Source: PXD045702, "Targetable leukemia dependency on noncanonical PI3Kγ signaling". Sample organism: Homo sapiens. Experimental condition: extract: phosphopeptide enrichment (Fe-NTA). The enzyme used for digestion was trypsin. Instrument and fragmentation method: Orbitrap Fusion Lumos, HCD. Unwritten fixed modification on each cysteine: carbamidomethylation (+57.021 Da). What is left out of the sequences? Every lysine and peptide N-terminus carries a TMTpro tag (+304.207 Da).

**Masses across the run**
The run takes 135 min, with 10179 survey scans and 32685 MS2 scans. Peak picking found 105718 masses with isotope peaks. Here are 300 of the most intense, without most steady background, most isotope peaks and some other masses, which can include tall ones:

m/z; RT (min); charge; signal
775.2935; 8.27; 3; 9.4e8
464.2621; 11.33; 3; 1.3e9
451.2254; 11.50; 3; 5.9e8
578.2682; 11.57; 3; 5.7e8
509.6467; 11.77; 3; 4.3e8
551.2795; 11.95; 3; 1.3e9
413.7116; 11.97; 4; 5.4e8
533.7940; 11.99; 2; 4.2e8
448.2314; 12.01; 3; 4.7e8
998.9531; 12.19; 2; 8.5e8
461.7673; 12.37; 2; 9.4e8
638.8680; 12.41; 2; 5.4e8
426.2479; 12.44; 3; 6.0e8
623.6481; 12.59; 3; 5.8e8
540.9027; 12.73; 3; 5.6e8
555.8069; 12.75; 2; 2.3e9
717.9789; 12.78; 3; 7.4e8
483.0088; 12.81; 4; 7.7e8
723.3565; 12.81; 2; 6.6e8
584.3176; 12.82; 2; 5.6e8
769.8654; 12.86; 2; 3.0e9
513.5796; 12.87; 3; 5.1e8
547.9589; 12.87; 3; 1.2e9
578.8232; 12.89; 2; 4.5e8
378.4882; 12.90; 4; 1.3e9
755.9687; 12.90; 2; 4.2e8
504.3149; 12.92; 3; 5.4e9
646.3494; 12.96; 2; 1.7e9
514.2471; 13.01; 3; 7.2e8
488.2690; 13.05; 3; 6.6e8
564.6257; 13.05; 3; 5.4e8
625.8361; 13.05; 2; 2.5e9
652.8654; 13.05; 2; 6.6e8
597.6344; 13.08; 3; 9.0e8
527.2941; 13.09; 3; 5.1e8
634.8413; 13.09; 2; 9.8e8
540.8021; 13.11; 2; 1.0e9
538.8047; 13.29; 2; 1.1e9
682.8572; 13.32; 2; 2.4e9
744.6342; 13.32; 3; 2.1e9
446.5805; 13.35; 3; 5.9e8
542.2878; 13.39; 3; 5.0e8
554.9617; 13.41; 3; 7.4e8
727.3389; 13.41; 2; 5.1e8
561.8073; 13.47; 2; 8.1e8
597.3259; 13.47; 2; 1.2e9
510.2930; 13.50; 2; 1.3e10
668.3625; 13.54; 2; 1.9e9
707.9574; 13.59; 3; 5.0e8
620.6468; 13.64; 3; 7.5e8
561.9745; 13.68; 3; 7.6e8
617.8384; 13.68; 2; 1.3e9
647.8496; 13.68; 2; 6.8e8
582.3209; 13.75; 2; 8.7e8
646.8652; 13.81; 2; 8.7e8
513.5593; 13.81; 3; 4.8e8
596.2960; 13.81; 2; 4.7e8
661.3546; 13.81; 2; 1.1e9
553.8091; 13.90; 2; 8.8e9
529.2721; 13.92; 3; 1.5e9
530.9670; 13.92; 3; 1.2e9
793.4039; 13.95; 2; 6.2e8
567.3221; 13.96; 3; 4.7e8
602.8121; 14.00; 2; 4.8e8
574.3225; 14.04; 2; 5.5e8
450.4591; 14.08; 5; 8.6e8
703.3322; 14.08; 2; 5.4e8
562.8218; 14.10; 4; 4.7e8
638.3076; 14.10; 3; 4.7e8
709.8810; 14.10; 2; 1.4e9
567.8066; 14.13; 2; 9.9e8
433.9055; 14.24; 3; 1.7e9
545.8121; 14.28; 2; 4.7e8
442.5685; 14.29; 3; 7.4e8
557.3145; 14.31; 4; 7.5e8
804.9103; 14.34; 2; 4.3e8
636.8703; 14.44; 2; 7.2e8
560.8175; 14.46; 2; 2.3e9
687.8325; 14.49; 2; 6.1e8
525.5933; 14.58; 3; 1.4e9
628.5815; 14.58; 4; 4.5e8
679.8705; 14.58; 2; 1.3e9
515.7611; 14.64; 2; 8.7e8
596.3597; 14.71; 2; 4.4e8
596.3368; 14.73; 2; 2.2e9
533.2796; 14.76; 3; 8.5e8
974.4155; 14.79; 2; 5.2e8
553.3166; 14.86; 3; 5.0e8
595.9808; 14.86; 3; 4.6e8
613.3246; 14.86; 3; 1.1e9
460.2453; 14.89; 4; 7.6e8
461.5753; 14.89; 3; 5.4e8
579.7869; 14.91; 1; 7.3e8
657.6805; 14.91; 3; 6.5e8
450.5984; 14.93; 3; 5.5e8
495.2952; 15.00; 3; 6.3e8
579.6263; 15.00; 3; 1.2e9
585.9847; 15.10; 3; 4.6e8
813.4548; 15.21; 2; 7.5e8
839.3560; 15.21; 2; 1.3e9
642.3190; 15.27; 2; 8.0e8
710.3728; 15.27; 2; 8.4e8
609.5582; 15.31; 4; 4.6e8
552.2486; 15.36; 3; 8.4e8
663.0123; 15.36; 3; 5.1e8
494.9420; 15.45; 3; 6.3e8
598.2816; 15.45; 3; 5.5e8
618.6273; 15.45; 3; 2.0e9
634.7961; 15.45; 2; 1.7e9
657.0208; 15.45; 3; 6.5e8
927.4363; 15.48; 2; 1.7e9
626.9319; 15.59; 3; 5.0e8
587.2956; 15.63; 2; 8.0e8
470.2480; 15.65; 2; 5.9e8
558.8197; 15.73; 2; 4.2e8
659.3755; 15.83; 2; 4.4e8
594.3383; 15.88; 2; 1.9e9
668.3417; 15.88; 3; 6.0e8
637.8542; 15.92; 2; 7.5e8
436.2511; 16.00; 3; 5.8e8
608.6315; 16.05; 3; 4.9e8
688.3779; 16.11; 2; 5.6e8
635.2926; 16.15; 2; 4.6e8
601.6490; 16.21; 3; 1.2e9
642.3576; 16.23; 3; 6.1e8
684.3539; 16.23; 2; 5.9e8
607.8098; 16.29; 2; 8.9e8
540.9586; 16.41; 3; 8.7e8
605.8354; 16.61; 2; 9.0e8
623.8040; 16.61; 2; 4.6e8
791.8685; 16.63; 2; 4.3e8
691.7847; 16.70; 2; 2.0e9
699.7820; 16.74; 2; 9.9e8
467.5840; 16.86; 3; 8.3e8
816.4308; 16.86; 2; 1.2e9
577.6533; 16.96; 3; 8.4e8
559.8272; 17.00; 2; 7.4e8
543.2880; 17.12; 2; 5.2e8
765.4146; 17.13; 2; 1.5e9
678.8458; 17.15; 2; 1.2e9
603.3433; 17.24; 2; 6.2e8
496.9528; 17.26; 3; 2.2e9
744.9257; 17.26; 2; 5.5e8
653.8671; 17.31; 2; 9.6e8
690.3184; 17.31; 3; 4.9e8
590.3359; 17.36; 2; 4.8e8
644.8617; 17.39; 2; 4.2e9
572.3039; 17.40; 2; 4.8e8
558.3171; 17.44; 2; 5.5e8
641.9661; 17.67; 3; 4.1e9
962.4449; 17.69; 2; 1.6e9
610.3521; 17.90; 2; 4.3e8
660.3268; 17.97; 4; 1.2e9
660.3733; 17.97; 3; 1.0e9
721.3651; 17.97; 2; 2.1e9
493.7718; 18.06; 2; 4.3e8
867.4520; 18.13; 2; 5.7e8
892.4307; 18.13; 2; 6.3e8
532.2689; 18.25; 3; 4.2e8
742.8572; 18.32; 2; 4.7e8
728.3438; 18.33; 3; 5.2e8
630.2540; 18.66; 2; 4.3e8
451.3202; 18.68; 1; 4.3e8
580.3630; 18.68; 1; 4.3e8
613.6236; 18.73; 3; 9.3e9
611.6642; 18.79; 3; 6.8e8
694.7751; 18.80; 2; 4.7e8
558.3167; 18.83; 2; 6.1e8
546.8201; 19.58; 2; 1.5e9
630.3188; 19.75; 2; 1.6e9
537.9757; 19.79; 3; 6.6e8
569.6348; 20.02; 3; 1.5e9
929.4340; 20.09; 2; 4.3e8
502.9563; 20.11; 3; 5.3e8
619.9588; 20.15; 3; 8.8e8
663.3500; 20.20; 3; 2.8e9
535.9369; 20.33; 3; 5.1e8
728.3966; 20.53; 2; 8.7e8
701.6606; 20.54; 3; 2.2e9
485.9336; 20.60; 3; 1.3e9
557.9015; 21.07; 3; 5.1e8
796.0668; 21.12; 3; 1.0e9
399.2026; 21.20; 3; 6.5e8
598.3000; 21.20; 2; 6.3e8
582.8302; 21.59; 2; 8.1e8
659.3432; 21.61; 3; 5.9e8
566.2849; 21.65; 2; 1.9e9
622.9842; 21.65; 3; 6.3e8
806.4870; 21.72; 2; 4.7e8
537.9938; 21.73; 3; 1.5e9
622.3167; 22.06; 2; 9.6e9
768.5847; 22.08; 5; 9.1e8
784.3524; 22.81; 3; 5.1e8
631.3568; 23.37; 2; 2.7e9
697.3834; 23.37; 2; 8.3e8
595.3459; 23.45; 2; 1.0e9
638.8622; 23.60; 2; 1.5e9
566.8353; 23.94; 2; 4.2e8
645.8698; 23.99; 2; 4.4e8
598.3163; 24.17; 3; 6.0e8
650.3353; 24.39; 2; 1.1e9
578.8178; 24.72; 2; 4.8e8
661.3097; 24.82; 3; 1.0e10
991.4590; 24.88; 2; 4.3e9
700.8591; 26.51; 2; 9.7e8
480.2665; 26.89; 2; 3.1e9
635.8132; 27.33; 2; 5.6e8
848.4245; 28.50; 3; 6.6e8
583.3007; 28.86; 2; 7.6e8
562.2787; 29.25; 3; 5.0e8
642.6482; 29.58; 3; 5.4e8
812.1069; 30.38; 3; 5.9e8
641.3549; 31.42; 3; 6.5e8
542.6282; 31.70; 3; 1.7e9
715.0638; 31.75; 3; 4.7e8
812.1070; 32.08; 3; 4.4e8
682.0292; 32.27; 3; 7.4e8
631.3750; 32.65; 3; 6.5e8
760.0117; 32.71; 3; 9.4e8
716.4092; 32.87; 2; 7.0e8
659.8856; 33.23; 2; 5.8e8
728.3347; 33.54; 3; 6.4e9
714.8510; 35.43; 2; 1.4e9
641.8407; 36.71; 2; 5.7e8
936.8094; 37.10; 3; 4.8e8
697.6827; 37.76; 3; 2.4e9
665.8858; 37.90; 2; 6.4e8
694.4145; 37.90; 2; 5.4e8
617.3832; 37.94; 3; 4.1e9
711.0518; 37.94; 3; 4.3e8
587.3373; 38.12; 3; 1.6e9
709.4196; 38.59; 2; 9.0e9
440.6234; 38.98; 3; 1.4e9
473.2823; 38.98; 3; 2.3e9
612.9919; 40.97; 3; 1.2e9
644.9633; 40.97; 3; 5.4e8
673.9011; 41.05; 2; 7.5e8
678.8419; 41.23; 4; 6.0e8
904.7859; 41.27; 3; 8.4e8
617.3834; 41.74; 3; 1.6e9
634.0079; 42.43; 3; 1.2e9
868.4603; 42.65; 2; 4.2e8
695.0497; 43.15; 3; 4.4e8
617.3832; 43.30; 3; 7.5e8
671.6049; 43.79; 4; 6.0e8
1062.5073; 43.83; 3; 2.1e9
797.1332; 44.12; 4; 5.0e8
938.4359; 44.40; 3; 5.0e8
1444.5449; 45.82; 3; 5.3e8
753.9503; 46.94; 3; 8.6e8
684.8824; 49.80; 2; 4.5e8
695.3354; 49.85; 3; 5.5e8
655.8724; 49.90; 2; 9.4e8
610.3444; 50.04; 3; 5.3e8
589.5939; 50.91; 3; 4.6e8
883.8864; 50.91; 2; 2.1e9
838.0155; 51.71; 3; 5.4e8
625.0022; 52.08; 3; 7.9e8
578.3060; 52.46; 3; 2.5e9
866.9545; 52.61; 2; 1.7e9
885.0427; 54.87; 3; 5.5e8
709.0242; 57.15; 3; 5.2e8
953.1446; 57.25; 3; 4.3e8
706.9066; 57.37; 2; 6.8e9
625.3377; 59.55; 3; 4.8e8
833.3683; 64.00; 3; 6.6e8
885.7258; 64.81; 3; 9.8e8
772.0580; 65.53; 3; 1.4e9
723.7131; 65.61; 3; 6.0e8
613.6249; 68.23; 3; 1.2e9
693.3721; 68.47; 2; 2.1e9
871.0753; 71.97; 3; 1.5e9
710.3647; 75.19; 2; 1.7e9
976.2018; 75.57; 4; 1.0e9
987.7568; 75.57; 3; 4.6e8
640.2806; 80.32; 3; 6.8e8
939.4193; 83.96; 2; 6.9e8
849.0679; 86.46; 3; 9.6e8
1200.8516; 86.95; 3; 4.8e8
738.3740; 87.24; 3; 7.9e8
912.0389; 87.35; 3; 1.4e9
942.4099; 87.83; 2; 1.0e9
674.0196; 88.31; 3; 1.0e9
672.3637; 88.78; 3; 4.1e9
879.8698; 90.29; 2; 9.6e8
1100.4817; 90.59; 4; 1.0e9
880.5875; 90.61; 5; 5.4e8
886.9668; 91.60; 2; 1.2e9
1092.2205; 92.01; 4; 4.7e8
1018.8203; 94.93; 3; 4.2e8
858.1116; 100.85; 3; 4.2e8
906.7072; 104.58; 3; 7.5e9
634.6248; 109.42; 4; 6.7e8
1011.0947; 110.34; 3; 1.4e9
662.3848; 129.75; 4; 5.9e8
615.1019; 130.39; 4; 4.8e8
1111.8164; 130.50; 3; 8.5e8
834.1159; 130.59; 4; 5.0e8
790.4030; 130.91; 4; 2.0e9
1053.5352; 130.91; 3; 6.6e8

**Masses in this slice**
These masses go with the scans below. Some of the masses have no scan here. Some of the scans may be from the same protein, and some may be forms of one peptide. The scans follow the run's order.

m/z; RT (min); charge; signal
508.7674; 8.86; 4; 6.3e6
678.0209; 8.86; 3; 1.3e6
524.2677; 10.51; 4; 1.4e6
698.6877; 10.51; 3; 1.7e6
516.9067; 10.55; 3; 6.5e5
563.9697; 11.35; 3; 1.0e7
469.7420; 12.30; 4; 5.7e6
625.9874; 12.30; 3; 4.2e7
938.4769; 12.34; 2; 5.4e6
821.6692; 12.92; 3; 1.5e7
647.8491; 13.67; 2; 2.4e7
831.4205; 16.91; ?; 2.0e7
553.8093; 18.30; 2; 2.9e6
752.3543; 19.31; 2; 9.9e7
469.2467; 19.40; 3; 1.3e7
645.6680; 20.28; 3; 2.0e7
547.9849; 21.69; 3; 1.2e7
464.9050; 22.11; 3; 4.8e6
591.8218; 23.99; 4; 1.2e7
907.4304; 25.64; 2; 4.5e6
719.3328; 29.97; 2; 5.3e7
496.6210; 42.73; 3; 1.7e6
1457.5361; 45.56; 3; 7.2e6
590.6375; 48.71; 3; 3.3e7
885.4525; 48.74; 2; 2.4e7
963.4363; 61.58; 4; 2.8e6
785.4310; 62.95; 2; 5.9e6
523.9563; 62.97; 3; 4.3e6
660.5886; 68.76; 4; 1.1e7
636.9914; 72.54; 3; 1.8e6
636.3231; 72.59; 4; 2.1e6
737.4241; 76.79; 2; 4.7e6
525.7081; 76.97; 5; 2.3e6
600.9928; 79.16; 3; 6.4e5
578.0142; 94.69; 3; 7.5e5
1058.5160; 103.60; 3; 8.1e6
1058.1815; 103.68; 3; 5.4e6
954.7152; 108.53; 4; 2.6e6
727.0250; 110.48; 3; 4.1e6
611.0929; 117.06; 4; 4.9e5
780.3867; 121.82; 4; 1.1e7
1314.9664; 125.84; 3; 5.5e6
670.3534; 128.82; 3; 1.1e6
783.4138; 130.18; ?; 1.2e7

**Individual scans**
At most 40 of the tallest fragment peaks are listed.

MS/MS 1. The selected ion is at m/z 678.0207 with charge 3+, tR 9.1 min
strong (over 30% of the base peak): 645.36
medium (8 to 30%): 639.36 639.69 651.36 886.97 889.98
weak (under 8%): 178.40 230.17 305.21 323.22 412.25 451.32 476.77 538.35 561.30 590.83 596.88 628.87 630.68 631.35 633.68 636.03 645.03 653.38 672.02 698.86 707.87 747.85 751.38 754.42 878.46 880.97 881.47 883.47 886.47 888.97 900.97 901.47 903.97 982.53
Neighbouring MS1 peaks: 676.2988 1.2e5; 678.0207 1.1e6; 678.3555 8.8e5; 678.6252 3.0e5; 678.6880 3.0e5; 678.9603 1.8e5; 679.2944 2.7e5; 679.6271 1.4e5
Top candidate: RRHS[+79.9663]EVETDSK
Conf.: confident, 99%
Source protein: Cell growth-regulating nucleolar protein (LYAR, Q9NX58)
Annotation:
mz,ion
645.36,prec-H3PO4+++
698.86,b9-H3PO4++
538.35,y2
754.42,y4
412.25,b4-H3PO4++
590.83,b7-H3PO4++
476.77,b5-H3PO4++
672.02,prec-H2O+++
883.47,y5
747.85,b9++
982.53,y6
451.32,y1
653.38,y3
305.21,tag ion

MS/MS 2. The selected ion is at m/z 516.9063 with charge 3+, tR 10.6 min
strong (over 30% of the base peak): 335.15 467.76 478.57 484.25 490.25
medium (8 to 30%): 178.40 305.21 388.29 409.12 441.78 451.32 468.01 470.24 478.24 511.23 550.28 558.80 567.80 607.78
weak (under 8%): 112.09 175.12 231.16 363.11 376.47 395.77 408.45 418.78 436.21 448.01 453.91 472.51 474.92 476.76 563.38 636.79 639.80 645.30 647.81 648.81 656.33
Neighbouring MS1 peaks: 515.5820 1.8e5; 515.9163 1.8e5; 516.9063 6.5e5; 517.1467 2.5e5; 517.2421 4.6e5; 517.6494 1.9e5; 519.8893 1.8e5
Top candidate: RRWS[+79.9663]EDCR
Conf.: probable, 95%
Source protein: ETS domain-containing transcription factor ERF (ERF, P50548)
Annotation:
mz,ion
484.25,prec-H3PO4+++
335.15,y2
558.80,b6-H3PO4++
305.21,tag ion
511.23,prec-NH3+++
607.78,b6++
231.16,b1++
175.12,y1
112.09,Imm-R-NH3

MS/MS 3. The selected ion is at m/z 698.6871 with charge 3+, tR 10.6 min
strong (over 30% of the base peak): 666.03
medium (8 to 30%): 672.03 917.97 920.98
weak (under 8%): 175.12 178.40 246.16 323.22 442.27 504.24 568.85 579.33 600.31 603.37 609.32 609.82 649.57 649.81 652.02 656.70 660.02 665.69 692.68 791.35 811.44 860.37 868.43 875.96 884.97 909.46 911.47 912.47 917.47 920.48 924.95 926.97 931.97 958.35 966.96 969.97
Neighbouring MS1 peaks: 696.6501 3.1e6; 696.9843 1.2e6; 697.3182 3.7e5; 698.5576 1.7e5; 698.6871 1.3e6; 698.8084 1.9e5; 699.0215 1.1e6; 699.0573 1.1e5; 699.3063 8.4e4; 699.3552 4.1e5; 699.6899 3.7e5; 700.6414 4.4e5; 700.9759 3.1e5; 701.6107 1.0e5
Top candidate: QRKDS[+79.9663]ASEEEAR
Conf.: confident, 98%
Source protein: Cell growth-regulating nucleolar protein (LYAR, Q9NX58)
Annotation:
mz,ion
666.03,prec-H3PO4+++
568.85,b4++
246.16,y2
875.96,b10-H3PO4++
860.37,y8-H3PO4
603.37,b5-H3PO4++
692.68,prec-H2O+++
175.12,y1
791.35,y7
811.44,b9-H3PO4++
924.95,b10++
504.24,y4
958.35,y8

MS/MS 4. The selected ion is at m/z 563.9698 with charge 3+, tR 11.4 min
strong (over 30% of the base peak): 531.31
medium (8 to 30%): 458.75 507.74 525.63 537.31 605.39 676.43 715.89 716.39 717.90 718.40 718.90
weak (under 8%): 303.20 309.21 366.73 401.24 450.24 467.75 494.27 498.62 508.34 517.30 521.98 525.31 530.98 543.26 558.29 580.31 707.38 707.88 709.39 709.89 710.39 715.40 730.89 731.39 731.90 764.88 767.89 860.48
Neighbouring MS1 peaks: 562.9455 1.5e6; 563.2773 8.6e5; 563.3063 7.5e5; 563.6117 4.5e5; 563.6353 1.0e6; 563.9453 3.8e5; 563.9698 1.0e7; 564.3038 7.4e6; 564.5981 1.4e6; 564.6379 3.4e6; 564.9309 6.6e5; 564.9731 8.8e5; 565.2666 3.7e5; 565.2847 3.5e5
Top candidate: RRDS[+79.9663]DAPGK
Conf.: confident, 99%
Source protein: PHD finger protein 13 (PHF13, Q86YI8)
Annotation:
mz,ion
531.31,prec-H3PO4+++
458.75,b5-H3PO4++
605.39,y3
676.43,y4
507.74,b5++
494.27,b6-H3PO4++
543.26,b6++
366.73,b3++
558.29,prec-NH3+++
309.21,b2++
401.24,b4-H3PO4++
508.34,y2
303.20,y3++
860.48,y6-H3PO4

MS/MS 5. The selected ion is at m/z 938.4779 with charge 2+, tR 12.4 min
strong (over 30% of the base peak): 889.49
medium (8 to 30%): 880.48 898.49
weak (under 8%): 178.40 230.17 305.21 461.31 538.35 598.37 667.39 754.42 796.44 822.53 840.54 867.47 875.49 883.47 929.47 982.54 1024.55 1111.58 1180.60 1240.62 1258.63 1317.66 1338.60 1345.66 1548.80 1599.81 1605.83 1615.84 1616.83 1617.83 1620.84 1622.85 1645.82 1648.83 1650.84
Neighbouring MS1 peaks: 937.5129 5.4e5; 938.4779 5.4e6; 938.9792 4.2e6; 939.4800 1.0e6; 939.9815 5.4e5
Against scan 1, this peptide measures about 156.10 Da lighter. Recurring here: that scan's y2, y4, y5 and y6.
Top candidate: RHS[+79.9663]EVETDSK
Conf.: confident, 99%
Source protein: Cell growth-regulating nucleolar protein (LYAR, Q9NX58)
Annotation:
mz,ion
889.49,prec-H3PO4++
1240.62,b8-H3PO4
538.35,y2
667.39,b3-H3PO4
461.31,b1
929.47,prec-H2O++
1317.66,y9-H3PO4
1111.58,y7
796.44,b4-H3PO4
754.42,y4
305.21,tag ion
1338.60,b8
982.54,y6
883.47,y5
1024.55,b6-H3PO4
1180.60,y8-H3PO4
598.37,b2

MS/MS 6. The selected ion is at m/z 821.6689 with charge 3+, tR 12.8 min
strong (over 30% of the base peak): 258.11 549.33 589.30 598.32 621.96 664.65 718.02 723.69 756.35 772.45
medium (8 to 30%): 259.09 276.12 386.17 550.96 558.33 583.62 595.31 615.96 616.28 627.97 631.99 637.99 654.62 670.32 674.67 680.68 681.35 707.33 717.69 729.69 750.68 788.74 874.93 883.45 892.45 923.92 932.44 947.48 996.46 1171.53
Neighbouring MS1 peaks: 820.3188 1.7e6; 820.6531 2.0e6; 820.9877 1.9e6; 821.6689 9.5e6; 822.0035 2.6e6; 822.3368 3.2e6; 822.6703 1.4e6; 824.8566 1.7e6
Top candidate: S[+79.9663]QIRSRT[+79.9663]PSAS[+79.9663]NDDQQE
Conf.: unlikely, 10%
Alternatives: S[+79.9663]QIRSRT[+79.9663]PS[+79.9663]ASNDDQQE (unlikely, 10%); SQIRS[+79.9663]RT[+79.9663]PSAS[+79.9663]NDDQQE (unlikely, 10%); SQIRS[+79.9663]RT[+79.9663]PS[+79.9663]ASNDDQQE (unlikely, 5%)
These differ only in where the modification sits.
Source protein: Small glutamine-rich tetratricopeptide repeat-containing protein alpha (SGTA, O43765), if the peptide is right
Annotation (best match):
mz,ion
598.32,b7-H3PO4++
258.11,y2-H2O
259.09,y2-NH3
276.12,y2
386.17,y3-H2O
923.92,b13-H3PO4++

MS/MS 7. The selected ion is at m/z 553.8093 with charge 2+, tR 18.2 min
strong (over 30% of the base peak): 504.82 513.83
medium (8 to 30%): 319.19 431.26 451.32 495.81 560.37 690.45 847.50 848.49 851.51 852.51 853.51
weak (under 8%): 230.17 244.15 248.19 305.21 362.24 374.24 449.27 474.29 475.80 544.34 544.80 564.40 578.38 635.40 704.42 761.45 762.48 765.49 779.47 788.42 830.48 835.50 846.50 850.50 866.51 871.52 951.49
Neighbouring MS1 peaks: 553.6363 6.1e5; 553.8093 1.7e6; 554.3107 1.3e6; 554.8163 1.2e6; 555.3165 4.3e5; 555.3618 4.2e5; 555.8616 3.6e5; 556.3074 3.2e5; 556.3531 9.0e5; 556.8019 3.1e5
Top candidate: unidentified

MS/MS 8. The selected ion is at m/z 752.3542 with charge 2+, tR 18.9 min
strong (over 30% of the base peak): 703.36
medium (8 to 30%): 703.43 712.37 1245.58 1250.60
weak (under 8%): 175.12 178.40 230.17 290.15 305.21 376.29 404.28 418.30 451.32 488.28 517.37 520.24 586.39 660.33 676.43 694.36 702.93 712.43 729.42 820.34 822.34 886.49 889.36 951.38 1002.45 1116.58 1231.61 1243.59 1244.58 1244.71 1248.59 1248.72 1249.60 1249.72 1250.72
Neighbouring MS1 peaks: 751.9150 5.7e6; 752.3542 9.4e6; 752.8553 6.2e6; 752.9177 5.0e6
Top candidate: VLS[+79.9663]GQDTEDR
Conf.: confident, 99%
Source protein: Vesicle transport protein SFT2B (SFT2D2, O95562)
Annotation:
mz,ion
703.36,prec-H3PO4++
175.12,y1
520.24,y4
1002.45,y9-H3PO4
404.28,b1
1231.61,b9-H3PO4
886.49,b6-H3PO4
820.34,y7
290.15,y2
305.21,tag ion
586.39,b3-H3PO4
376.29,a1
1116.58,b8-H3PO4
889.36,y8-H3PO4
517.37,b2

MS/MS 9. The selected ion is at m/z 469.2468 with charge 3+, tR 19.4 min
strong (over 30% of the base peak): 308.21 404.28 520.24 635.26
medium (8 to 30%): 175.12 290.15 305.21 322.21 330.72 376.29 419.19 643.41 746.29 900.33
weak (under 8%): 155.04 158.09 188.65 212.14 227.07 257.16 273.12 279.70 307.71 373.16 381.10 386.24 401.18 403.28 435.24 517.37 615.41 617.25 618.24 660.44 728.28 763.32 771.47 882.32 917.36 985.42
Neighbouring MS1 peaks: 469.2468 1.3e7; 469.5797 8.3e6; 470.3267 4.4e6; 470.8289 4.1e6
Compared with scan 8, this peptide measures about 97.98 Da lighter. The peaks in common include scan 8's b1, b2, y1, y2 and y4.
Top candidate: VLS[-18.0106]GQDTEDR
Conf.: probable, 90%
Source protein: Vesicle transport protein SFT2B (SFT2D2, O95562)
Annotation:
mz,ion
404.28,b1
635.26,y5
520.24,y4
175.12,y1
643.41,b4
290.15,y2
376.29,a1
746.29,y6-NH3
419.19,y3
305.21,tag ion
617.25,y5-H2O
763.32,y6
273.12,y2-NH3
517.37,b2
615.41,a4
401.18,y3-H2O
985.42,y9-NH3
158.09,y1-NH3
771.47,b5
373.16,y6-H2O++
618.24,y5-NH3

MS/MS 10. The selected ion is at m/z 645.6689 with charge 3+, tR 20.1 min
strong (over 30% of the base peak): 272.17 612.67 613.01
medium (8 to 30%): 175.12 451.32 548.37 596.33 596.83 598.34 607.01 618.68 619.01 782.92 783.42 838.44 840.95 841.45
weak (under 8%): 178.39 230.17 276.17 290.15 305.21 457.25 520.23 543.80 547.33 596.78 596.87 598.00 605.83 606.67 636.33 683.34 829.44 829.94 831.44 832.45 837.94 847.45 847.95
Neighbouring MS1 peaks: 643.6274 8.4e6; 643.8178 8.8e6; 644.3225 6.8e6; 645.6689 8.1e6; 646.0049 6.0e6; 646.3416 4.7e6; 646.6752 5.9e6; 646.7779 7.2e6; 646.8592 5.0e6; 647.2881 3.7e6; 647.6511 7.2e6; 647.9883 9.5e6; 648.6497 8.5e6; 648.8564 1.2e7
Top candidate: VRGEGPGEAGGPLT[+79.9663]PR via the M+1 peak
Conf.: possible, 55%
Source protein: ETS domain-containing transcription factor ERF (ERF, P50548), if the peptide is right
Annotation:
mz,ion
613.01,prec-H3PO4+++ iso1
612.67,prec-H3PO4+++
272.17,y2
783.42,b14-H3PO4++ iso1
782.92,b14-H3PO4++
175.12,y1
305.21,tag ion
636.33,b11++
543.80,b8++
831.44,b15-H3PO4++

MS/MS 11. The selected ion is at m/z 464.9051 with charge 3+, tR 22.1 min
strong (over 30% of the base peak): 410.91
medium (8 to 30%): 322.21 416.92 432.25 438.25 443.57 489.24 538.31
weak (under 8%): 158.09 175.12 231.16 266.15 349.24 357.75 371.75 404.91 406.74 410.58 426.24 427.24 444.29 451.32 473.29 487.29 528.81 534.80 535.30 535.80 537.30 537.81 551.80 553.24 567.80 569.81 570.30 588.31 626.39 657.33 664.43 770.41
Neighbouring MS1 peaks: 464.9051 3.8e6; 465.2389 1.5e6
Top candidate: RLS[+79.9663]VGSSM[+15.9949]R
Conf.: confident, 99%
Source protein: Large neutral amino acids transporter small subunit 4 (SLC43A2, Q8N370)
Annotation:
mz,ion
432.25,prec-H3PO4+++
443.57,prec-CH4SO+++
322.21,b3-H3PO4++
489.24,y5-CH4SO
588.31,y6-CH4SO
231.16,b1++
175.12,y1
487.29,b7-H3PO4++
553.24,y5
371.75,b4-H3PO4++
158.09,y1-NH3

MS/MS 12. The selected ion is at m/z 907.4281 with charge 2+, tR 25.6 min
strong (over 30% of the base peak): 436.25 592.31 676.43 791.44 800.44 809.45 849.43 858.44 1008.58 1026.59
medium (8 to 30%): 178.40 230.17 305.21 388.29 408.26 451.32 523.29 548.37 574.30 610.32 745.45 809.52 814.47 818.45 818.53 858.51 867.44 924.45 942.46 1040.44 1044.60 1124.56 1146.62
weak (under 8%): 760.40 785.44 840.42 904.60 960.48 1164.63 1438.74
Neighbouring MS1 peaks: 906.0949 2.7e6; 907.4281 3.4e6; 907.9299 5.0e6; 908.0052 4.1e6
Top candidate: MSS[+79.9663]PPSS[+79.9663]PQK
Conf.: probable, 90%
Source protein: Fibronectin type-III domain-containing protein 3A (FNDC3A, Q9Y2H6)
Annotation:
mz,ion
592.31,b3-H3PO4
676.43,y3
1026.59,y7-H3PO4
436.25,b1
858.44,prec-H3PO4++
451.32,y1
1124.56,y7
305.21,tag ion
1040.44,b7-H3PO4
745.45,y4-H3PO4
523.29,b2
408.26,a1

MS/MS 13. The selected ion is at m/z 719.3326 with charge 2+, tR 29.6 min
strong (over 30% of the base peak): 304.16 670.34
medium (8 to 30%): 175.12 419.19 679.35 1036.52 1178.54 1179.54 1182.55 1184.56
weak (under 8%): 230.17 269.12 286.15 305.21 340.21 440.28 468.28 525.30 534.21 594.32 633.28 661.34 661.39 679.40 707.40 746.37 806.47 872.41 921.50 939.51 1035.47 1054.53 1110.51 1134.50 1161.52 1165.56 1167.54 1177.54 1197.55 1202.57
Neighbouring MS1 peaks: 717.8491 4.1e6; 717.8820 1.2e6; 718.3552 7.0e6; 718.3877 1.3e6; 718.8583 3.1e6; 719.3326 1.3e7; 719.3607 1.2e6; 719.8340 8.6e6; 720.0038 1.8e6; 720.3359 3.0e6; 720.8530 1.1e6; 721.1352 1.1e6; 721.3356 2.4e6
Top candidate: YGS[+79.9663]IVDDER
Conf.: confident, 99%
Source protein: Ras GTPase-activating-like protein IQGAP2 (IQGAP2, Q13576)
Annotation:
mz,ion
670.34,prec-H3PO4++
304.16,y2
1036.52,b7-H3PO4
419.19,y3
175.12,y1
921.50,b6-H3PO4
707.40,b4-H3PO4
594.32,b3-H3PO4
468.28,b1
806.47,b5-H3PO4
872.41,y8-H3PO4
746.37,y6
1134.50,b7
534.21,y4
633.28,y5
305.21,tag ion
525.30,b2
286.15,y2-H2O
440.28,a1

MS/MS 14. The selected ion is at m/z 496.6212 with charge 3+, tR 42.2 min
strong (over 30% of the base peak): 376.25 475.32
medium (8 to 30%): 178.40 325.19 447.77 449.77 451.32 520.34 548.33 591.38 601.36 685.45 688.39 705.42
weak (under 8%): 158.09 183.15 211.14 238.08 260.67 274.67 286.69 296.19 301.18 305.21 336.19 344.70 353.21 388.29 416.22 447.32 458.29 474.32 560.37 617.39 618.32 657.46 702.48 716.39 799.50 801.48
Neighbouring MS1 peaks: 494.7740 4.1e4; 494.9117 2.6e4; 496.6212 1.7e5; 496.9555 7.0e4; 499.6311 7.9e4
Top candidate: AVPLNAS[+79.9663]K
Conf.: confident, 99%
Source protein: Vesicle-associated membrane protein-associated protein A (VAPA, Q9P0L0)
Annotation:
mz,ion
475.32,b2
376.25,b1
451.32,y1
685.45,b4
591.38,y3-H3PO4
520.34,y2-H3PO4
705.42,y4-H3PO4
325.19,internal-PLN
296.19,y3-H3PO4++
305.21,tag ion
447.32,a2
183.15,internal-PL-CO
211.14,internal-PL
618.32,y2
353.21,y4-H3PO4++
799.50,b5
657.46,a4
260.67,y2-H3PO4++
458.29,y6-H3PO4++

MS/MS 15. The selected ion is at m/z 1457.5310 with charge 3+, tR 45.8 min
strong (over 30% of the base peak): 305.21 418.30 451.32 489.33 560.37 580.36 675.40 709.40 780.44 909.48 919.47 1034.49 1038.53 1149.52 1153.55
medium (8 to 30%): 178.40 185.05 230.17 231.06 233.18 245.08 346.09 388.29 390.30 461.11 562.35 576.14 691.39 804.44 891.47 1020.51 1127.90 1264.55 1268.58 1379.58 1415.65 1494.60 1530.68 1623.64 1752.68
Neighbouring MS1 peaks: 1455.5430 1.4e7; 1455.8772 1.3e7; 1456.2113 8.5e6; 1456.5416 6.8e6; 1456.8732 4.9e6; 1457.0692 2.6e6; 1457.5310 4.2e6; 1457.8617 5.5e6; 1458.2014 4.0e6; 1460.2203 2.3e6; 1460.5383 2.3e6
Top candidate: unidentified

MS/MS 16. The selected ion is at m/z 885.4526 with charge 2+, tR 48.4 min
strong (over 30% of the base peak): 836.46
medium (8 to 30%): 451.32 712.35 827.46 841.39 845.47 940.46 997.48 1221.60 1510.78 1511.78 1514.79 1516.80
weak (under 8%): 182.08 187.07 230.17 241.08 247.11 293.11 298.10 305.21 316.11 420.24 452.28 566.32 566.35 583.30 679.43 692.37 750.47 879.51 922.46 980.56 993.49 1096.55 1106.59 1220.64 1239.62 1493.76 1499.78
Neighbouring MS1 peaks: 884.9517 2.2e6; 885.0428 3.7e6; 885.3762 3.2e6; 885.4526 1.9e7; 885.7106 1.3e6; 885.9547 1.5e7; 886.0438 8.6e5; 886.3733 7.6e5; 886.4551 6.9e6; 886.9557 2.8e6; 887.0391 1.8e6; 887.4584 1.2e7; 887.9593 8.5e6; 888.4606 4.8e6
Top candidate: FNGS[+79.9663]TEALDK
Conf.: confident, 98%
Source protein: Neurabin-2 (PPP1R9B, Q96SB3)
Annotation:
mz,ion
836.46,prec-H3PO4++
451.32,y1
1221.60,b9-H3PO4
452.28,b1
750.47,y4
692.37,b4-H3PO4
566.35,y2
305.21,tag ion
1220.64,y9-H3PO4
922.46,b6-H3PO4
980.56,y6
679.43,y3
993.49,b7-H3PO4
879.51,y5
566.32,b2

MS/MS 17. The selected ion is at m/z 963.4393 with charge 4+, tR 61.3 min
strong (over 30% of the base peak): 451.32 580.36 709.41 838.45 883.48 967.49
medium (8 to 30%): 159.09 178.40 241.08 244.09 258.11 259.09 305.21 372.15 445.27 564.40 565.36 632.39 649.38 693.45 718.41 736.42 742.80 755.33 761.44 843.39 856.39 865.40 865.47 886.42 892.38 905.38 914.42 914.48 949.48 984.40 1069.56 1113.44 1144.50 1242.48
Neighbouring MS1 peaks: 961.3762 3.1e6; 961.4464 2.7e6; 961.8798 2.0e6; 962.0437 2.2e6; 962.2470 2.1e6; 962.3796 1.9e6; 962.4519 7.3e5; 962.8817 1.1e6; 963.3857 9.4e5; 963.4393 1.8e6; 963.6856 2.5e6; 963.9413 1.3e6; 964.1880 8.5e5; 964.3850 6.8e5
Top candidate: S[+79.9663]APDGGDEENQEQLQDQIAEGSSIEEEEK via the M+1 peak
Conf.: probable, 85%
Source protein: WD repeat and FYVE domain-containing protein 3 (WDFY3, Q8IZQ1)
Annotation:
mz,ion
451.32,y1
580.36,y2
709.41,y3
967.49,y5
838.45,y4
241.08,internal-EE-H2O
445.27,b2-H3PO4
259.09,internal-EE
1144.50,b9-H3PO4
372.15,internal-ENQ
244.09,internal-EN
949.48,y5-H2O
984.40,b7
1242.48,b9
755.33,b4
886.42,b7-H3PO4
1113.44,b8
305.21,tag ion
258.11,internal-QE

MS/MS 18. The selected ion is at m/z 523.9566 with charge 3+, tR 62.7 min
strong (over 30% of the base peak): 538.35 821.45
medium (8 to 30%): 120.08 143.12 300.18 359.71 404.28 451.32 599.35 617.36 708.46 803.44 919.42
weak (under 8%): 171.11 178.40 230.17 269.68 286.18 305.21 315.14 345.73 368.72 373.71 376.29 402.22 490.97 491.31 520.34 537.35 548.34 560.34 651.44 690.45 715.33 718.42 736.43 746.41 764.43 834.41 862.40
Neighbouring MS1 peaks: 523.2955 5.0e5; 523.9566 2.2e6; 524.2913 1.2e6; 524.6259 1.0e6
Top candidate: VSS[+79.9663]GFGLSK
Conf.: probable, 90%
Alternatives: VS[+79.9663]SGFGLSK (unlikely, 5%)
These differ only in where the modification sits.
Source protein: WD repeat and FYVE domain-containing protein 3 (WDFY3, Q8IZQ1)
Annotation (best match):
mz,ion
538.35,y2
821.45,b6-H3PO4
451.32,y1
120.08,Imm-F
919.42,b6
404.28,b1
617.36,b4-H3PO4
708.46,y4
143.12,internal-GL-CO
651.44,y3
764.43,b5-H3PO4
862.40,b5
715.33,b4
345.73,y4-H2O++
269.68,y2++
560.34,b3-H3PO4
305.21,tag ion
834.41,a5
171.11,internal-GL
520.34,y2-H2O
690.45,y4-H2O
376.29,a1
491.31,b2

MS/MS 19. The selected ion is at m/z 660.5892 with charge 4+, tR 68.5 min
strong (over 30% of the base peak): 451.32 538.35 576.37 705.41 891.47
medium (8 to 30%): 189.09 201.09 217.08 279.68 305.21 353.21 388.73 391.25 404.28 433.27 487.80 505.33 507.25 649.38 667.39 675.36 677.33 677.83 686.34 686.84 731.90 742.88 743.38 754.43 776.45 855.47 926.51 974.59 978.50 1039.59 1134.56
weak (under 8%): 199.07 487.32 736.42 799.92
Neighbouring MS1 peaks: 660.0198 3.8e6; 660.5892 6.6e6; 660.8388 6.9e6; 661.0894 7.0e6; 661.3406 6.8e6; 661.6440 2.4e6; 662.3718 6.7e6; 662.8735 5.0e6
Top candidate: VTAEADSSS[+79.9663]PTGILATSESK
Conf.: likely, 75%
Alternatives: VTAEADSS[+79.9663]SPTGILATSESK (unlikely, 20%); VTAEADSSSPT[+79.9663]GILATSESK (unlikely, 5%)
These differ only in where the modification sits.
Source protein: Shootin-1 (SHTN1, A0MZ66)
Annotation (best match):
mz,ion
538.35,y2
451.32,y1
705.41,b4
576.37,b3
891.47,b6
667.39,y3
754.43,y4
978.50,b7
776.45,b5
404.28,b1
505.33,b2
855.47,y5
926.51,y6
189.09,internal-TS
1134.56,b9-H3PO4
217.08,internal-SE
201.09,internal-AE
649.38,y3-H2O
1039.59,y7
305.21,tag ion
199.07,internal-SE-H2O
487.32,b2-H2O
736.42,y4-H2O

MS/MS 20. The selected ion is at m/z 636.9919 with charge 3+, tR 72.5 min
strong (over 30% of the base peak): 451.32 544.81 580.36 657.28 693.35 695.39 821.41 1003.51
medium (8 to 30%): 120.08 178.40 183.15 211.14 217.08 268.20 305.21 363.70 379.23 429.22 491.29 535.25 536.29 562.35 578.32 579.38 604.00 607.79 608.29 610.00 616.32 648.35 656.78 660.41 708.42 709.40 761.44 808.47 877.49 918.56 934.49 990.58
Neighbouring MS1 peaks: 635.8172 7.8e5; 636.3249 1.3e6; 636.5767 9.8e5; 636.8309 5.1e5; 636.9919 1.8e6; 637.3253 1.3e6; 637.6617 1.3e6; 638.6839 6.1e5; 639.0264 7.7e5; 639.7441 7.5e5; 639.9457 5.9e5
Top candidate: WSDQLS[+79.9663]LDEK
Conf.: confident, 99%
Source protein: WD repeat and FYVE domain-containing protein 3 (WDFY3, Q8IZQ1)
Annotation:
mz,ion
451.32,y1
695.39,y3
693.35,b3
821.41,b4
580.36,y2
1003.51,b6-H3PO4
562.35,y2-H2O
491.29,b1
578.32,b2
305.21,tag ion
808.47,y4
934.49,b5
877.49,y5-H3PO4
990.58,y6-H3PO4

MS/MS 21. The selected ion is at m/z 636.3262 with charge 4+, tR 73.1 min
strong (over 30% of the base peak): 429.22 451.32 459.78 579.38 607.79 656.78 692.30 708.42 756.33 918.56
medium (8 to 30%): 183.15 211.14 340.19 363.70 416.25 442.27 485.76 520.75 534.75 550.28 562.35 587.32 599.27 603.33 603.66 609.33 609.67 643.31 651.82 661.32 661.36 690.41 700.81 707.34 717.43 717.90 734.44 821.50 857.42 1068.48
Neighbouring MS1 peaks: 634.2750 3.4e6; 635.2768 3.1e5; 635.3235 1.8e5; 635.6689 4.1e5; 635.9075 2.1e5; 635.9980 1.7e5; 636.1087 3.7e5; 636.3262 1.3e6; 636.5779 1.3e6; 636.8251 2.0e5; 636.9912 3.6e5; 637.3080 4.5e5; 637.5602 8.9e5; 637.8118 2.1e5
Top candidate: HSQS[+79.9663]MIEDAQLPLEQK
Conf.: likely, 70%
Alternatives: HS[+79.9663]QSMIEDAQLPLEQK (unlikely, 30%)
These differ only in where the modification sits.
Source protein: Ras GTPase-activating-like protein IQGAP2 (IQGAP2, Q13576)
Annotation (best match):
mz,ion
656.78,b8++
451.32,y1
692.30,b9++
708.42,y3
459.78,y5++
918.56,y5
429.22,b5-H3PO4++
607.79,b8-H3PO4++
579.38,y2
756.33,b10++
183.15,internal-LP-CO
599.27,b7++
534.75,b6++
211.14,internal-LP
707.34,b10-H3PO4++
643.31,b9-H3PO4++
821.50,y4
340.19,internal-PLE
363.70,b4-H3PO4++
562.35,y2-NH3
690.41,y3-H2O
550.28,b7-H3PO4++
485.76,b6-H3PO4++
857.42,b5-H3PO4
1068.48,b6
442.27,b1

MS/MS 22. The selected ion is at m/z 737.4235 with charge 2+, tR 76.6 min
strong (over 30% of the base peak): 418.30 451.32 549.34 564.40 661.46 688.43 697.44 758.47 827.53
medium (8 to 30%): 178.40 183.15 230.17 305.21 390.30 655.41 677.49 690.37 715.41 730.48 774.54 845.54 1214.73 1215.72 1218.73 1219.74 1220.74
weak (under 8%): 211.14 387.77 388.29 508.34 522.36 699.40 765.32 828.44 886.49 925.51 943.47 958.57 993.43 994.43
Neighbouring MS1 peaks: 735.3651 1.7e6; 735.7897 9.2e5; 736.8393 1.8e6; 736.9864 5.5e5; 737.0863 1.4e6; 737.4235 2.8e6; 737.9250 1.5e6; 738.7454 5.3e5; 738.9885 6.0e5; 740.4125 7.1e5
Top candidate: LMPS[+79.9663]PLK
Conf.: confident, 99%
Source protein: Kinesin-like protein KIF18A (KIF18A, Q8NI77)
Annotation:
mz,ion
688.43,prec-H3PO4++
418.30,b1
451.32,y1
549.34,b2
827.53,y5-H3PO4
661.46,y3
564.40,y2
715.41,b4-H3PO4
390.30,a1
305.21,tag ion
183.15,internal-PL-CO
730.48,y4-H3PO4
211.14,internal-PL
925.51,y5
958.57,y6-H3PO4

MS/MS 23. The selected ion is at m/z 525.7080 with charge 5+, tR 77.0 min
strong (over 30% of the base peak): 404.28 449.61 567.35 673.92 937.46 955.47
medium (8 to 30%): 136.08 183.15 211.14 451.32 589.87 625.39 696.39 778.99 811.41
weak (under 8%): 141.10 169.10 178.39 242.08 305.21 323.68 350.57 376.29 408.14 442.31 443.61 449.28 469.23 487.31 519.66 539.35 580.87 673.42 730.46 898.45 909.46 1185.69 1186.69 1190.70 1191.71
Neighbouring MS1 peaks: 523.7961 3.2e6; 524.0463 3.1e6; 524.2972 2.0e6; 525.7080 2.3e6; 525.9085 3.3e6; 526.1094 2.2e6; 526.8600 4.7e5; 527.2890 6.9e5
Top candidate: no confident match

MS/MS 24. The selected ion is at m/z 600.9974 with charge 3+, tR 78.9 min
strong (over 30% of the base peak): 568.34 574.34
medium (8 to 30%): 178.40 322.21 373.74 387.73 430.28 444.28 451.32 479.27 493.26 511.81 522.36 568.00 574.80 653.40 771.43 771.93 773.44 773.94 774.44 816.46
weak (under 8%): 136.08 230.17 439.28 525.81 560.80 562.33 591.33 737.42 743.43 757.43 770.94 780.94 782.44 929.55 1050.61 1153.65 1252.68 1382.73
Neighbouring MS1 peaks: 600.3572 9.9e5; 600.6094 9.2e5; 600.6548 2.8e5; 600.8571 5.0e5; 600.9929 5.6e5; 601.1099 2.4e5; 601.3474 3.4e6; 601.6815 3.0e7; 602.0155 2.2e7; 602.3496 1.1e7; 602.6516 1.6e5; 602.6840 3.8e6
Top candidate: RIS[+79.9663]MLYMAK
Conf.: confident, 99%
Source protein: Shootin-1 (SHTN1, A0MZ66)
Annotation:
mz,ion
568.34,prec-H3PO4+++
387.73,b4-H3PO4++
522.36,y2
653.40,y3
322.21,b3-H3PO4++
451.32,y1
816.46,y4
493.26,b5++
574.80,b6++
444.28,b5-H3PO4++
591.33,b7-H3PO4++
929.55,y5
525.81,b6-H3PO4++
136.08,Imm-Y
1050.61,b6-H3PO4
1252.68,b8-H3PO4

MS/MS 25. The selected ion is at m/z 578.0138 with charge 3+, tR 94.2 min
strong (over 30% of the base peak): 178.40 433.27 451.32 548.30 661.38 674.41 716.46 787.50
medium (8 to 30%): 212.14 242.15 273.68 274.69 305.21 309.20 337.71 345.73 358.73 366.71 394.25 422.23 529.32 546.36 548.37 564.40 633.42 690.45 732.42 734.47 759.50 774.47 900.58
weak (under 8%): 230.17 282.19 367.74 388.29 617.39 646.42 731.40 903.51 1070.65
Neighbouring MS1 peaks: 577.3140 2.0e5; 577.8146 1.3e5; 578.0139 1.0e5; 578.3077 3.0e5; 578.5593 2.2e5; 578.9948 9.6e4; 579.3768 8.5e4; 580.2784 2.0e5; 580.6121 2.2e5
Top candidate: QLQLITS[+79.9663]LK
Conf.: confident, 98%
Source protein: Shootin-1 (SHTN1, A0MZ66)
Annotation:
mz,ion
451.32,y1
674.41,b3
787.50,b4
433.27,b1
734.47,y4-H3PO4
546.36,b2
633.42,y3-H3PO4
564.40,y2
900.58,b5
305.21,tag ion
759.50,a4
242.15,internal-LQ
367.74,y4-H3PO4++
1070.65,b7-H3PO4
646.42,a3
731.40,y3

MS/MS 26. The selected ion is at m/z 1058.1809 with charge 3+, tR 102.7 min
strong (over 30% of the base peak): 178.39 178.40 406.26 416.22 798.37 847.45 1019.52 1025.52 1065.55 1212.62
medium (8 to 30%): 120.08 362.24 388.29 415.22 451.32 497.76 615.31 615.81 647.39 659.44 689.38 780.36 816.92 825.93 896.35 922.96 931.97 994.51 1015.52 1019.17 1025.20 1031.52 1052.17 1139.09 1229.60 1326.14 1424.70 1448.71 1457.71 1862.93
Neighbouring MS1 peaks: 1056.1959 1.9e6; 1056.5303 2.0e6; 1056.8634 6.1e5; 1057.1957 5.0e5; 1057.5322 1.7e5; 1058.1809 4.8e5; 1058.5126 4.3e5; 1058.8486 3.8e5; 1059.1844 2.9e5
Top candidate: TPADTGFAFPDWAYKPESS[+79.9663]PGSR
Conf.: likely, 75%
Alternatives: TPADTGFAFPDWAYKPES[+79.9663]SPGSR (unlikely, 15%)
These differ only in where the modification sits.
Source protein: ETS domain-containing transcription factor ERF (ERF, P50548)
Annotation (best match):
mz,ion
416.22,y4
1025.52,prec-H3PO4+++
406.26,b1
1065.55,b8
1212.62,b9
847.45,b6
798.37,y8-H3PO4
1139.09,b15++
896.35,y8
689.38,b4
931.97,y14-H3PO4++
120.08,Imm-F
1424.70,b11
994.51,b7
1862.93,y14-H3PO4
825.93,y12-H3PO4++
1052.17,prec-H2O+++

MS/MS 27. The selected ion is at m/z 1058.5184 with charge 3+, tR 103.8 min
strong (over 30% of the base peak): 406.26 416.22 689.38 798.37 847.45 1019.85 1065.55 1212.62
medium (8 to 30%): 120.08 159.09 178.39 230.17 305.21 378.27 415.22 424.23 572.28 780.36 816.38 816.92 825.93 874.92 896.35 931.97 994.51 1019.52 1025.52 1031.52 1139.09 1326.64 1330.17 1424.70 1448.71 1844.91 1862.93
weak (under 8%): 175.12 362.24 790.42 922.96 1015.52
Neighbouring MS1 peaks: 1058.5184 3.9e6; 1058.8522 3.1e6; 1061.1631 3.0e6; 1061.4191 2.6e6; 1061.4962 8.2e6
Top candidate: TPADTGFAFPDWAYKPESS[+79.9663]PGSR via the M+1 peak
Conf.: probable, 85%
Alternatives: TPADTGFAFPDWAYKPES[+79.9663]SPGSR via the M+1 peak (unlikely, 10%)
These differ only in where the modification sits.
Source protein: ETS domain-containing transcription factor ERF (ERF, P50548)
Annotation (best match):
mz,ion
416.22,y4
406.26,b1
1065.55,b8
1212.62,b9
798.37,y8-H3PO4
847.45,b6
689.38,b4
1025.52,prec-H3PO4+++
120.08,Imm-F
896.35,y8
1139.09,b15++
825.93,y12-H3PO4++
994.51,b7
1424.70,b11
931.97,y14-H3PO4++
305.21,tag ion
1862.93,y14-H3PO4
159.09,Imm-W
572.28,y6-H3PO4
378.27,a1
874.92,y12++
1330.17,b19-H3PO4++
790.42,b5
175.12,y1

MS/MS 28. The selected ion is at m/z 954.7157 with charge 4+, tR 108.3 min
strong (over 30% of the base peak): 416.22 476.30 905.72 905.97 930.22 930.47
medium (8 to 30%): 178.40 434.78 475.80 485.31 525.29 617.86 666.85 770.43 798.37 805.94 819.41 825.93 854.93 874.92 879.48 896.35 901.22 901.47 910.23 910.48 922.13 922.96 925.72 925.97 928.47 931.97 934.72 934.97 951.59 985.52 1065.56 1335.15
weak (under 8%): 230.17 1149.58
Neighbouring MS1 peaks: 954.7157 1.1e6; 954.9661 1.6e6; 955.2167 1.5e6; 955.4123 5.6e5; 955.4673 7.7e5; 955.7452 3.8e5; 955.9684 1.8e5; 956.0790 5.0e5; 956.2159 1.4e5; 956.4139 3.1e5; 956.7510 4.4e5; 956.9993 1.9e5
Top candidate: MKT[+79.9663]PADTGFAFPDWAYKPESS[+79.9663]PGSR
Conf.: likely, 75%
Alternatives: MKT[+79.9663]PADTGFAFPDWAYKPES[+79.9663]SPGSR (unlikely, 15%)
These differ only in where the modification sits.
Source protein: ETS domain-containing transcription factor ERF (ERF, P50548)
Annotation (best match):
mz,ion
476.30,b3-H3PO4++
416.22,y4
930.47,prec-H3PO4++++ iso1
930.22,prec-H3PO4++++
798.37,y8-H3PO4
896.35,y8
805.94,b10-H3PO4++
879.48,b11-H3PO4++
666.85,b6++
854.93,b10++
928.47,b11++
951.59,b3-H3PO4
825.93,y12-H3PO4++
617.86,b6-H3PO4++
1065.56,internal-PDWAYK
874.92,y12++
931.97,y14-H3PO4++
525.29,b3++
985.52,b13-H3PO4++
434.78,b2++
1335.15,y22-H3PO4++
770.43,b9-H3PO4++
819.41,b9++

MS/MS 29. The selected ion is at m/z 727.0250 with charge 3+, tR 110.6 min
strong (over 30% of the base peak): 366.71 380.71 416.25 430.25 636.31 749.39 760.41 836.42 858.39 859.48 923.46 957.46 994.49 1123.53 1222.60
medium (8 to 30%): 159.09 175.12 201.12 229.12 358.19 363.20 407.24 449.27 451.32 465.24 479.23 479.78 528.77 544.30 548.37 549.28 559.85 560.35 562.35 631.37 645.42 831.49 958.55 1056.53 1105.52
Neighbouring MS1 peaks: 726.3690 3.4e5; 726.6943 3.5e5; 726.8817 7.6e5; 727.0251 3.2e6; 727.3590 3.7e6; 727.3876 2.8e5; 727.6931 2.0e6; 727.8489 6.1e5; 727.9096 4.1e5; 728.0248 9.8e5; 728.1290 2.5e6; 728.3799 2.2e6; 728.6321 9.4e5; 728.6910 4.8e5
Top candidate: SGLS[+79.9663]EVVEASSLSWSTR
Conf.: confident, 99%
Source protein: Vesicle transport protein SFT2B (SFT2D2, O95562)
Annotation:
mz,ion
760.41,b5-H3PO4
923.46,y8
859.48,b6-H3PO4
1123.53,y10
994.49,y9
636.31,y5
957.46,b6
858.39,b5
836.42,y7
749.39,y6
1222.60,y11
229.12,internal-EV
549.28,y4
631.37,b4-H3PO4
958.55,b7-H3PO4
562.35,b3
1105.52,y10-H2O
363.20,y3
159.09,Imm-W
201.12,internal-SL
175.12,y1
1056.53,b7
449.27,b2

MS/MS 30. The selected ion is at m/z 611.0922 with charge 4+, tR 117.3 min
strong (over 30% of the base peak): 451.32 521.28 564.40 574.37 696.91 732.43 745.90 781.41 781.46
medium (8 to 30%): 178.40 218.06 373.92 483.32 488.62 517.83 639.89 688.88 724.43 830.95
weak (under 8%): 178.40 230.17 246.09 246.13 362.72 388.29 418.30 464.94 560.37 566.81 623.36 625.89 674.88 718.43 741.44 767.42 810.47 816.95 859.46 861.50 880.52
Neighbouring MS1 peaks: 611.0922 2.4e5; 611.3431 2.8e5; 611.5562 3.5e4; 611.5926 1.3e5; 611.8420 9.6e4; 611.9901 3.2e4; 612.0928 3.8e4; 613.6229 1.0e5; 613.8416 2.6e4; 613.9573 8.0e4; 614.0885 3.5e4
Top candidate: KIDS[+79.9663]LMNAVGCLK
Conf.: confident, 99%
Source protein: Outer dense fiber protein 2 (ODF2, Q5BJF6)
Annotation:
mz,ion
451.32,y1
574.37,b5-H3PO4++
781.46,y4
745.90,b7++
564.40,y2
732.43,b8-H3PO4++
781.41,b8++
696.91,b7-H3PO4++
688.88,b6++
639.89,b6-H3PO4++
517.83,b4-H3PO4++
724.43,y3
218.06,internal-GC
483.32,b3++
830.95,b9++
623.36,b5++
810.47,b10-H3PO4++
859.46,b10++
362.72,y3++
880.52,y5
566.81,b4++
246.09,internal-MN

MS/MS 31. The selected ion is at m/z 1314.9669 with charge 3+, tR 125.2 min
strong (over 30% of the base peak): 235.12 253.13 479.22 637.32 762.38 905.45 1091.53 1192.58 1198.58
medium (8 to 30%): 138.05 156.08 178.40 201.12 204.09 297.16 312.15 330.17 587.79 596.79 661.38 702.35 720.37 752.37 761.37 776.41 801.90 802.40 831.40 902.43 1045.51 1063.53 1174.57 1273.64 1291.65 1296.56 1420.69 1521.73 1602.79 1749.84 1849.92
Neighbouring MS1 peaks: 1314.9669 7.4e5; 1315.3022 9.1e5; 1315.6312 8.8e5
Top candidate: none found

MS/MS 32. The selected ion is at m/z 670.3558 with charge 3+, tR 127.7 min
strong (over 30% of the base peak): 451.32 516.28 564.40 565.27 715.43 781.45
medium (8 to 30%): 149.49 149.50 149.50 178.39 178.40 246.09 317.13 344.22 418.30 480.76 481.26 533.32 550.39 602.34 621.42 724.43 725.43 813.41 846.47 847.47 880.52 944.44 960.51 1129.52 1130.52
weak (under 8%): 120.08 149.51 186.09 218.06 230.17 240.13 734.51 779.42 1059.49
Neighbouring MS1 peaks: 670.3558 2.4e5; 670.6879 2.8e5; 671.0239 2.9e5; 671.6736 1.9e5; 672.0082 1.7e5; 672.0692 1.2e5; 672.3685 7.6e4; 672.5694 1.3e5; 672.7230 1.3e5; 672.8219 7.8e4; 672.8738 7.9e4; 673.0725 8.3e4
Relative to scan 30, this peptide measures about 432.29 Da lighter. Shared peaks include that scan's y1, y2, y3, y4 and y5.
Top candidate: IDS[+79.9663]LMNAVGCLK
Conf.: confident, 99%
Source protein: Outer dense fiber protein 2 (ODF2, Q5BJF6)
Annotation:
mz,ion
451.32,y1
715.43,b4-H3PO4
781.45,y4
564.40,y2
602.34,b3-H3PO4
944.44,b5
724.43,y3
246.09,internal-MN
813.41,b4
847.47,b5-H3PO4 iso1
880.52,y5
846.47,b5-H3PO4
1130.52,b7 iso1
418.30,b1
960.51,b6-H3PO4
533.32,b2
1129.52,b7
317.13,internal-MNA
218.06,internal-GC
186.09,internal-NA

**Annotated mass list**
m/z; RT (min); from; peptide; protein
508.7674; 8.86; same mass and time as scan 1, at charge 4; RRHS[+79.9663]EVETDSK; LYAR
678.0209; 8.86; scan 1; RRHS[+79.9663]EVETDSK; LYAR
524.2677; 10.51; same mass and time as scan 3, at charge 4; QRKDS[+79.9663]ASEEEAR; LYAR
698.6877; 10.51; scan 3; QRKDS[+79.9663]ASEEEAR; LYAR
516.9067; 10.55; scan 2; RRWS[+79.9663]EDCR; ERF
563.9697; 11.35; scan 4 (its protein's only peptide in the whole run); RRDS[+79.9663]DAPGK; PHF13 (rests on one peptide)
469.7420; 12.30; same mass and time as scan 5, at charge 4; RHS[+79.9663]EVETDSK; LYAR
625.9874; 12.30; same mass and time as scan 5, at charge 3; RHS[+79.9663]EVETDSK; LYAR
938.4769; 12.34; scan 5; RHS[+79.9663]EVETDSK; LYAR
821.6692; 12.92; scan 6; S[+79.9663]QIRSRT[+79.9663]PSAS[+79.9663]NDDQQE (only a guess); SGTA, if the peptide is right
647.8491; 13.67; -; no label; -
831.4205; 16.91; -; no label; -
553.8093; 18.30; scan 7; no label; -
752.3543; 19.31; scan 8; VLS[+79.9663]GQDTEDR; SFT2D2
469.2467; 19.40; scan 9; VLS[-18.0106]GQDTEDR; SFT2D2
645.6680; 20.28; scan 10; VRGEGPGEAGGPLT[+79.9663]PR via the M+1 peak (uncertain); ERF, if the peptide is right
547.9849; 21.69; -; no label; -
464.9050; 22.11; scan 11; RLS[+79.9663]VGSSM[+15.9949]R; SLC43A2
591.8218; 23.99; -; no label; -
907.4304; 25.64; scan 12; MSS[+79.9663]PPSS[+79.9663]PQK; FNDC3A
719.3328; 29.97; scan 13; YGS[+79.9663]IVDDER; IQGAP2
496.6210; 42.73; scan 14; AVPLNAS[+79.9663]K; VAPA
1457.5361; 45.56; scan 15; no label; -
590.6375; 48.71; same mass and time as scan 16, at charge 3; FNGS[+79.9663]TEALDK; PPP1R9B
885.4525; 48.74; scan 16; FNGS[+79.9663]TEALDK; PPP1R9B
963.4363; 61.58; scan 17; S[+79.9663]APDGGDEENQEQLQDQIAEGSSIEEEEK via the M+1 peak; WDFY3
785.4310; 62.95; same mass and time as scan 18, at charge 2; VSS[+79.9663]GFGLSK (site uncertain); WDFY3
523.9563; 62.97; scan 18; VSS[+79.9663]GFGLSK (site uncertain); WDFY3
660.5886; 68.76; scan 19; VTAEADSSS[+79.9663]PTGILATSESK (site uncertain); SHTN1
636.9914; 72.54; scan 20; WSDQLS[+79.9663]LDEK; WDFY3
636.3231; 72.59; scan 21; HSQS[+79.9663]MIEDAQLPLEQK (site uncertain); IQGAP2
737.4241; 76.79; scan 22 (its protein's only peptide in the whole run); LMPS[+79.9663]PLK; KIF18A (rests on one peptide)
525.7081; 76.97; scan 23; no label; -
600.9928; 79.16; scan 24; RIS[+79.9663]MLYMAK; SHTN1
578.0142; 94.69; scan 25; QLQLITS[+79.9663]LK; SHTN1
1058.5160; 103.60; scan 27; TPADTGFAFPDWAYKPESS[+79.9663]PGSR via the M+1 peak (site uncertain); ERF
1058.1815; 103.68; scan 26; TPADTGFAFPDWAYKPESS[+79.9663]PGSR (site uncertain); ERF
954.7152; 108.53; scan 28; MKT[+79.9663]PADTGFAFPDWAYKPESS[+79.9663]PGSR (site uncertain); ERF
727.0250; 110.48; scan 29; SGLS[+79.9663]EVVEASSLSWSTR; SFT2D2
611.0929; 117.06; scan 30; KIDS[+79.9663]LMNAVGCLK; ODF2
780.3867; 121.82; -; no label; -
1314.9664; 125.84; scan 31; no label; -
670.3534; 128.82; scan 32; IDS[+79.9663]LMNAVGCLK; ODF2
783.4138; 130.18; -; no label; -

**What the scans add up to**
- Scans 1, 3 and 5: 3 peptides of Cell growth-regulating nucleolar protein (LYAR, Q9NX58). These scans cover residues 254-265 and 273-283 of its 379 residues.
- Scans 2, 26, 27 and 28: 3 peptides of ETS domain-containing transcription factor ERF (ERF, P50548). These scans cover residues 1-25 and 486-493 of its 548 residues. Scan 10 may belong here too.
- Scans 8, 9 and 29: 2 peptides of Vesicle transport protein SFT2B (SFT2D2, O95562). These scans cover residues 7-33 of its 160 residues.
- Scans 13 and 21: 2 peptides of Ras GTPase-activating-like protein IQGAP2 (IQGAP2, Q13576). These scans cover residues 14-22 and 1355-1370 of its 1575 residues.
- Scans 17, 18 and 20: 3 peptides of WD repeat and FYVE domain-containing protein 3 (WDFY3, Q8IZQ1). These scans cover residues 2276-2284, 2492-2520 and 3334-3343 of its 3526 residues.
- Scans 19, 24 and 25: 3 peptides of Shootin-1 (SHTN1, A0MZ66). These scans cover residues 9-17, 99-107 and 486-505 of its 631 residues.
- Scans 30 and 32: 2 peptides of Outer dense fiber protein 2 (ODF2, Q5BJF6). These scans cover residues 126-138 of its 829 residues.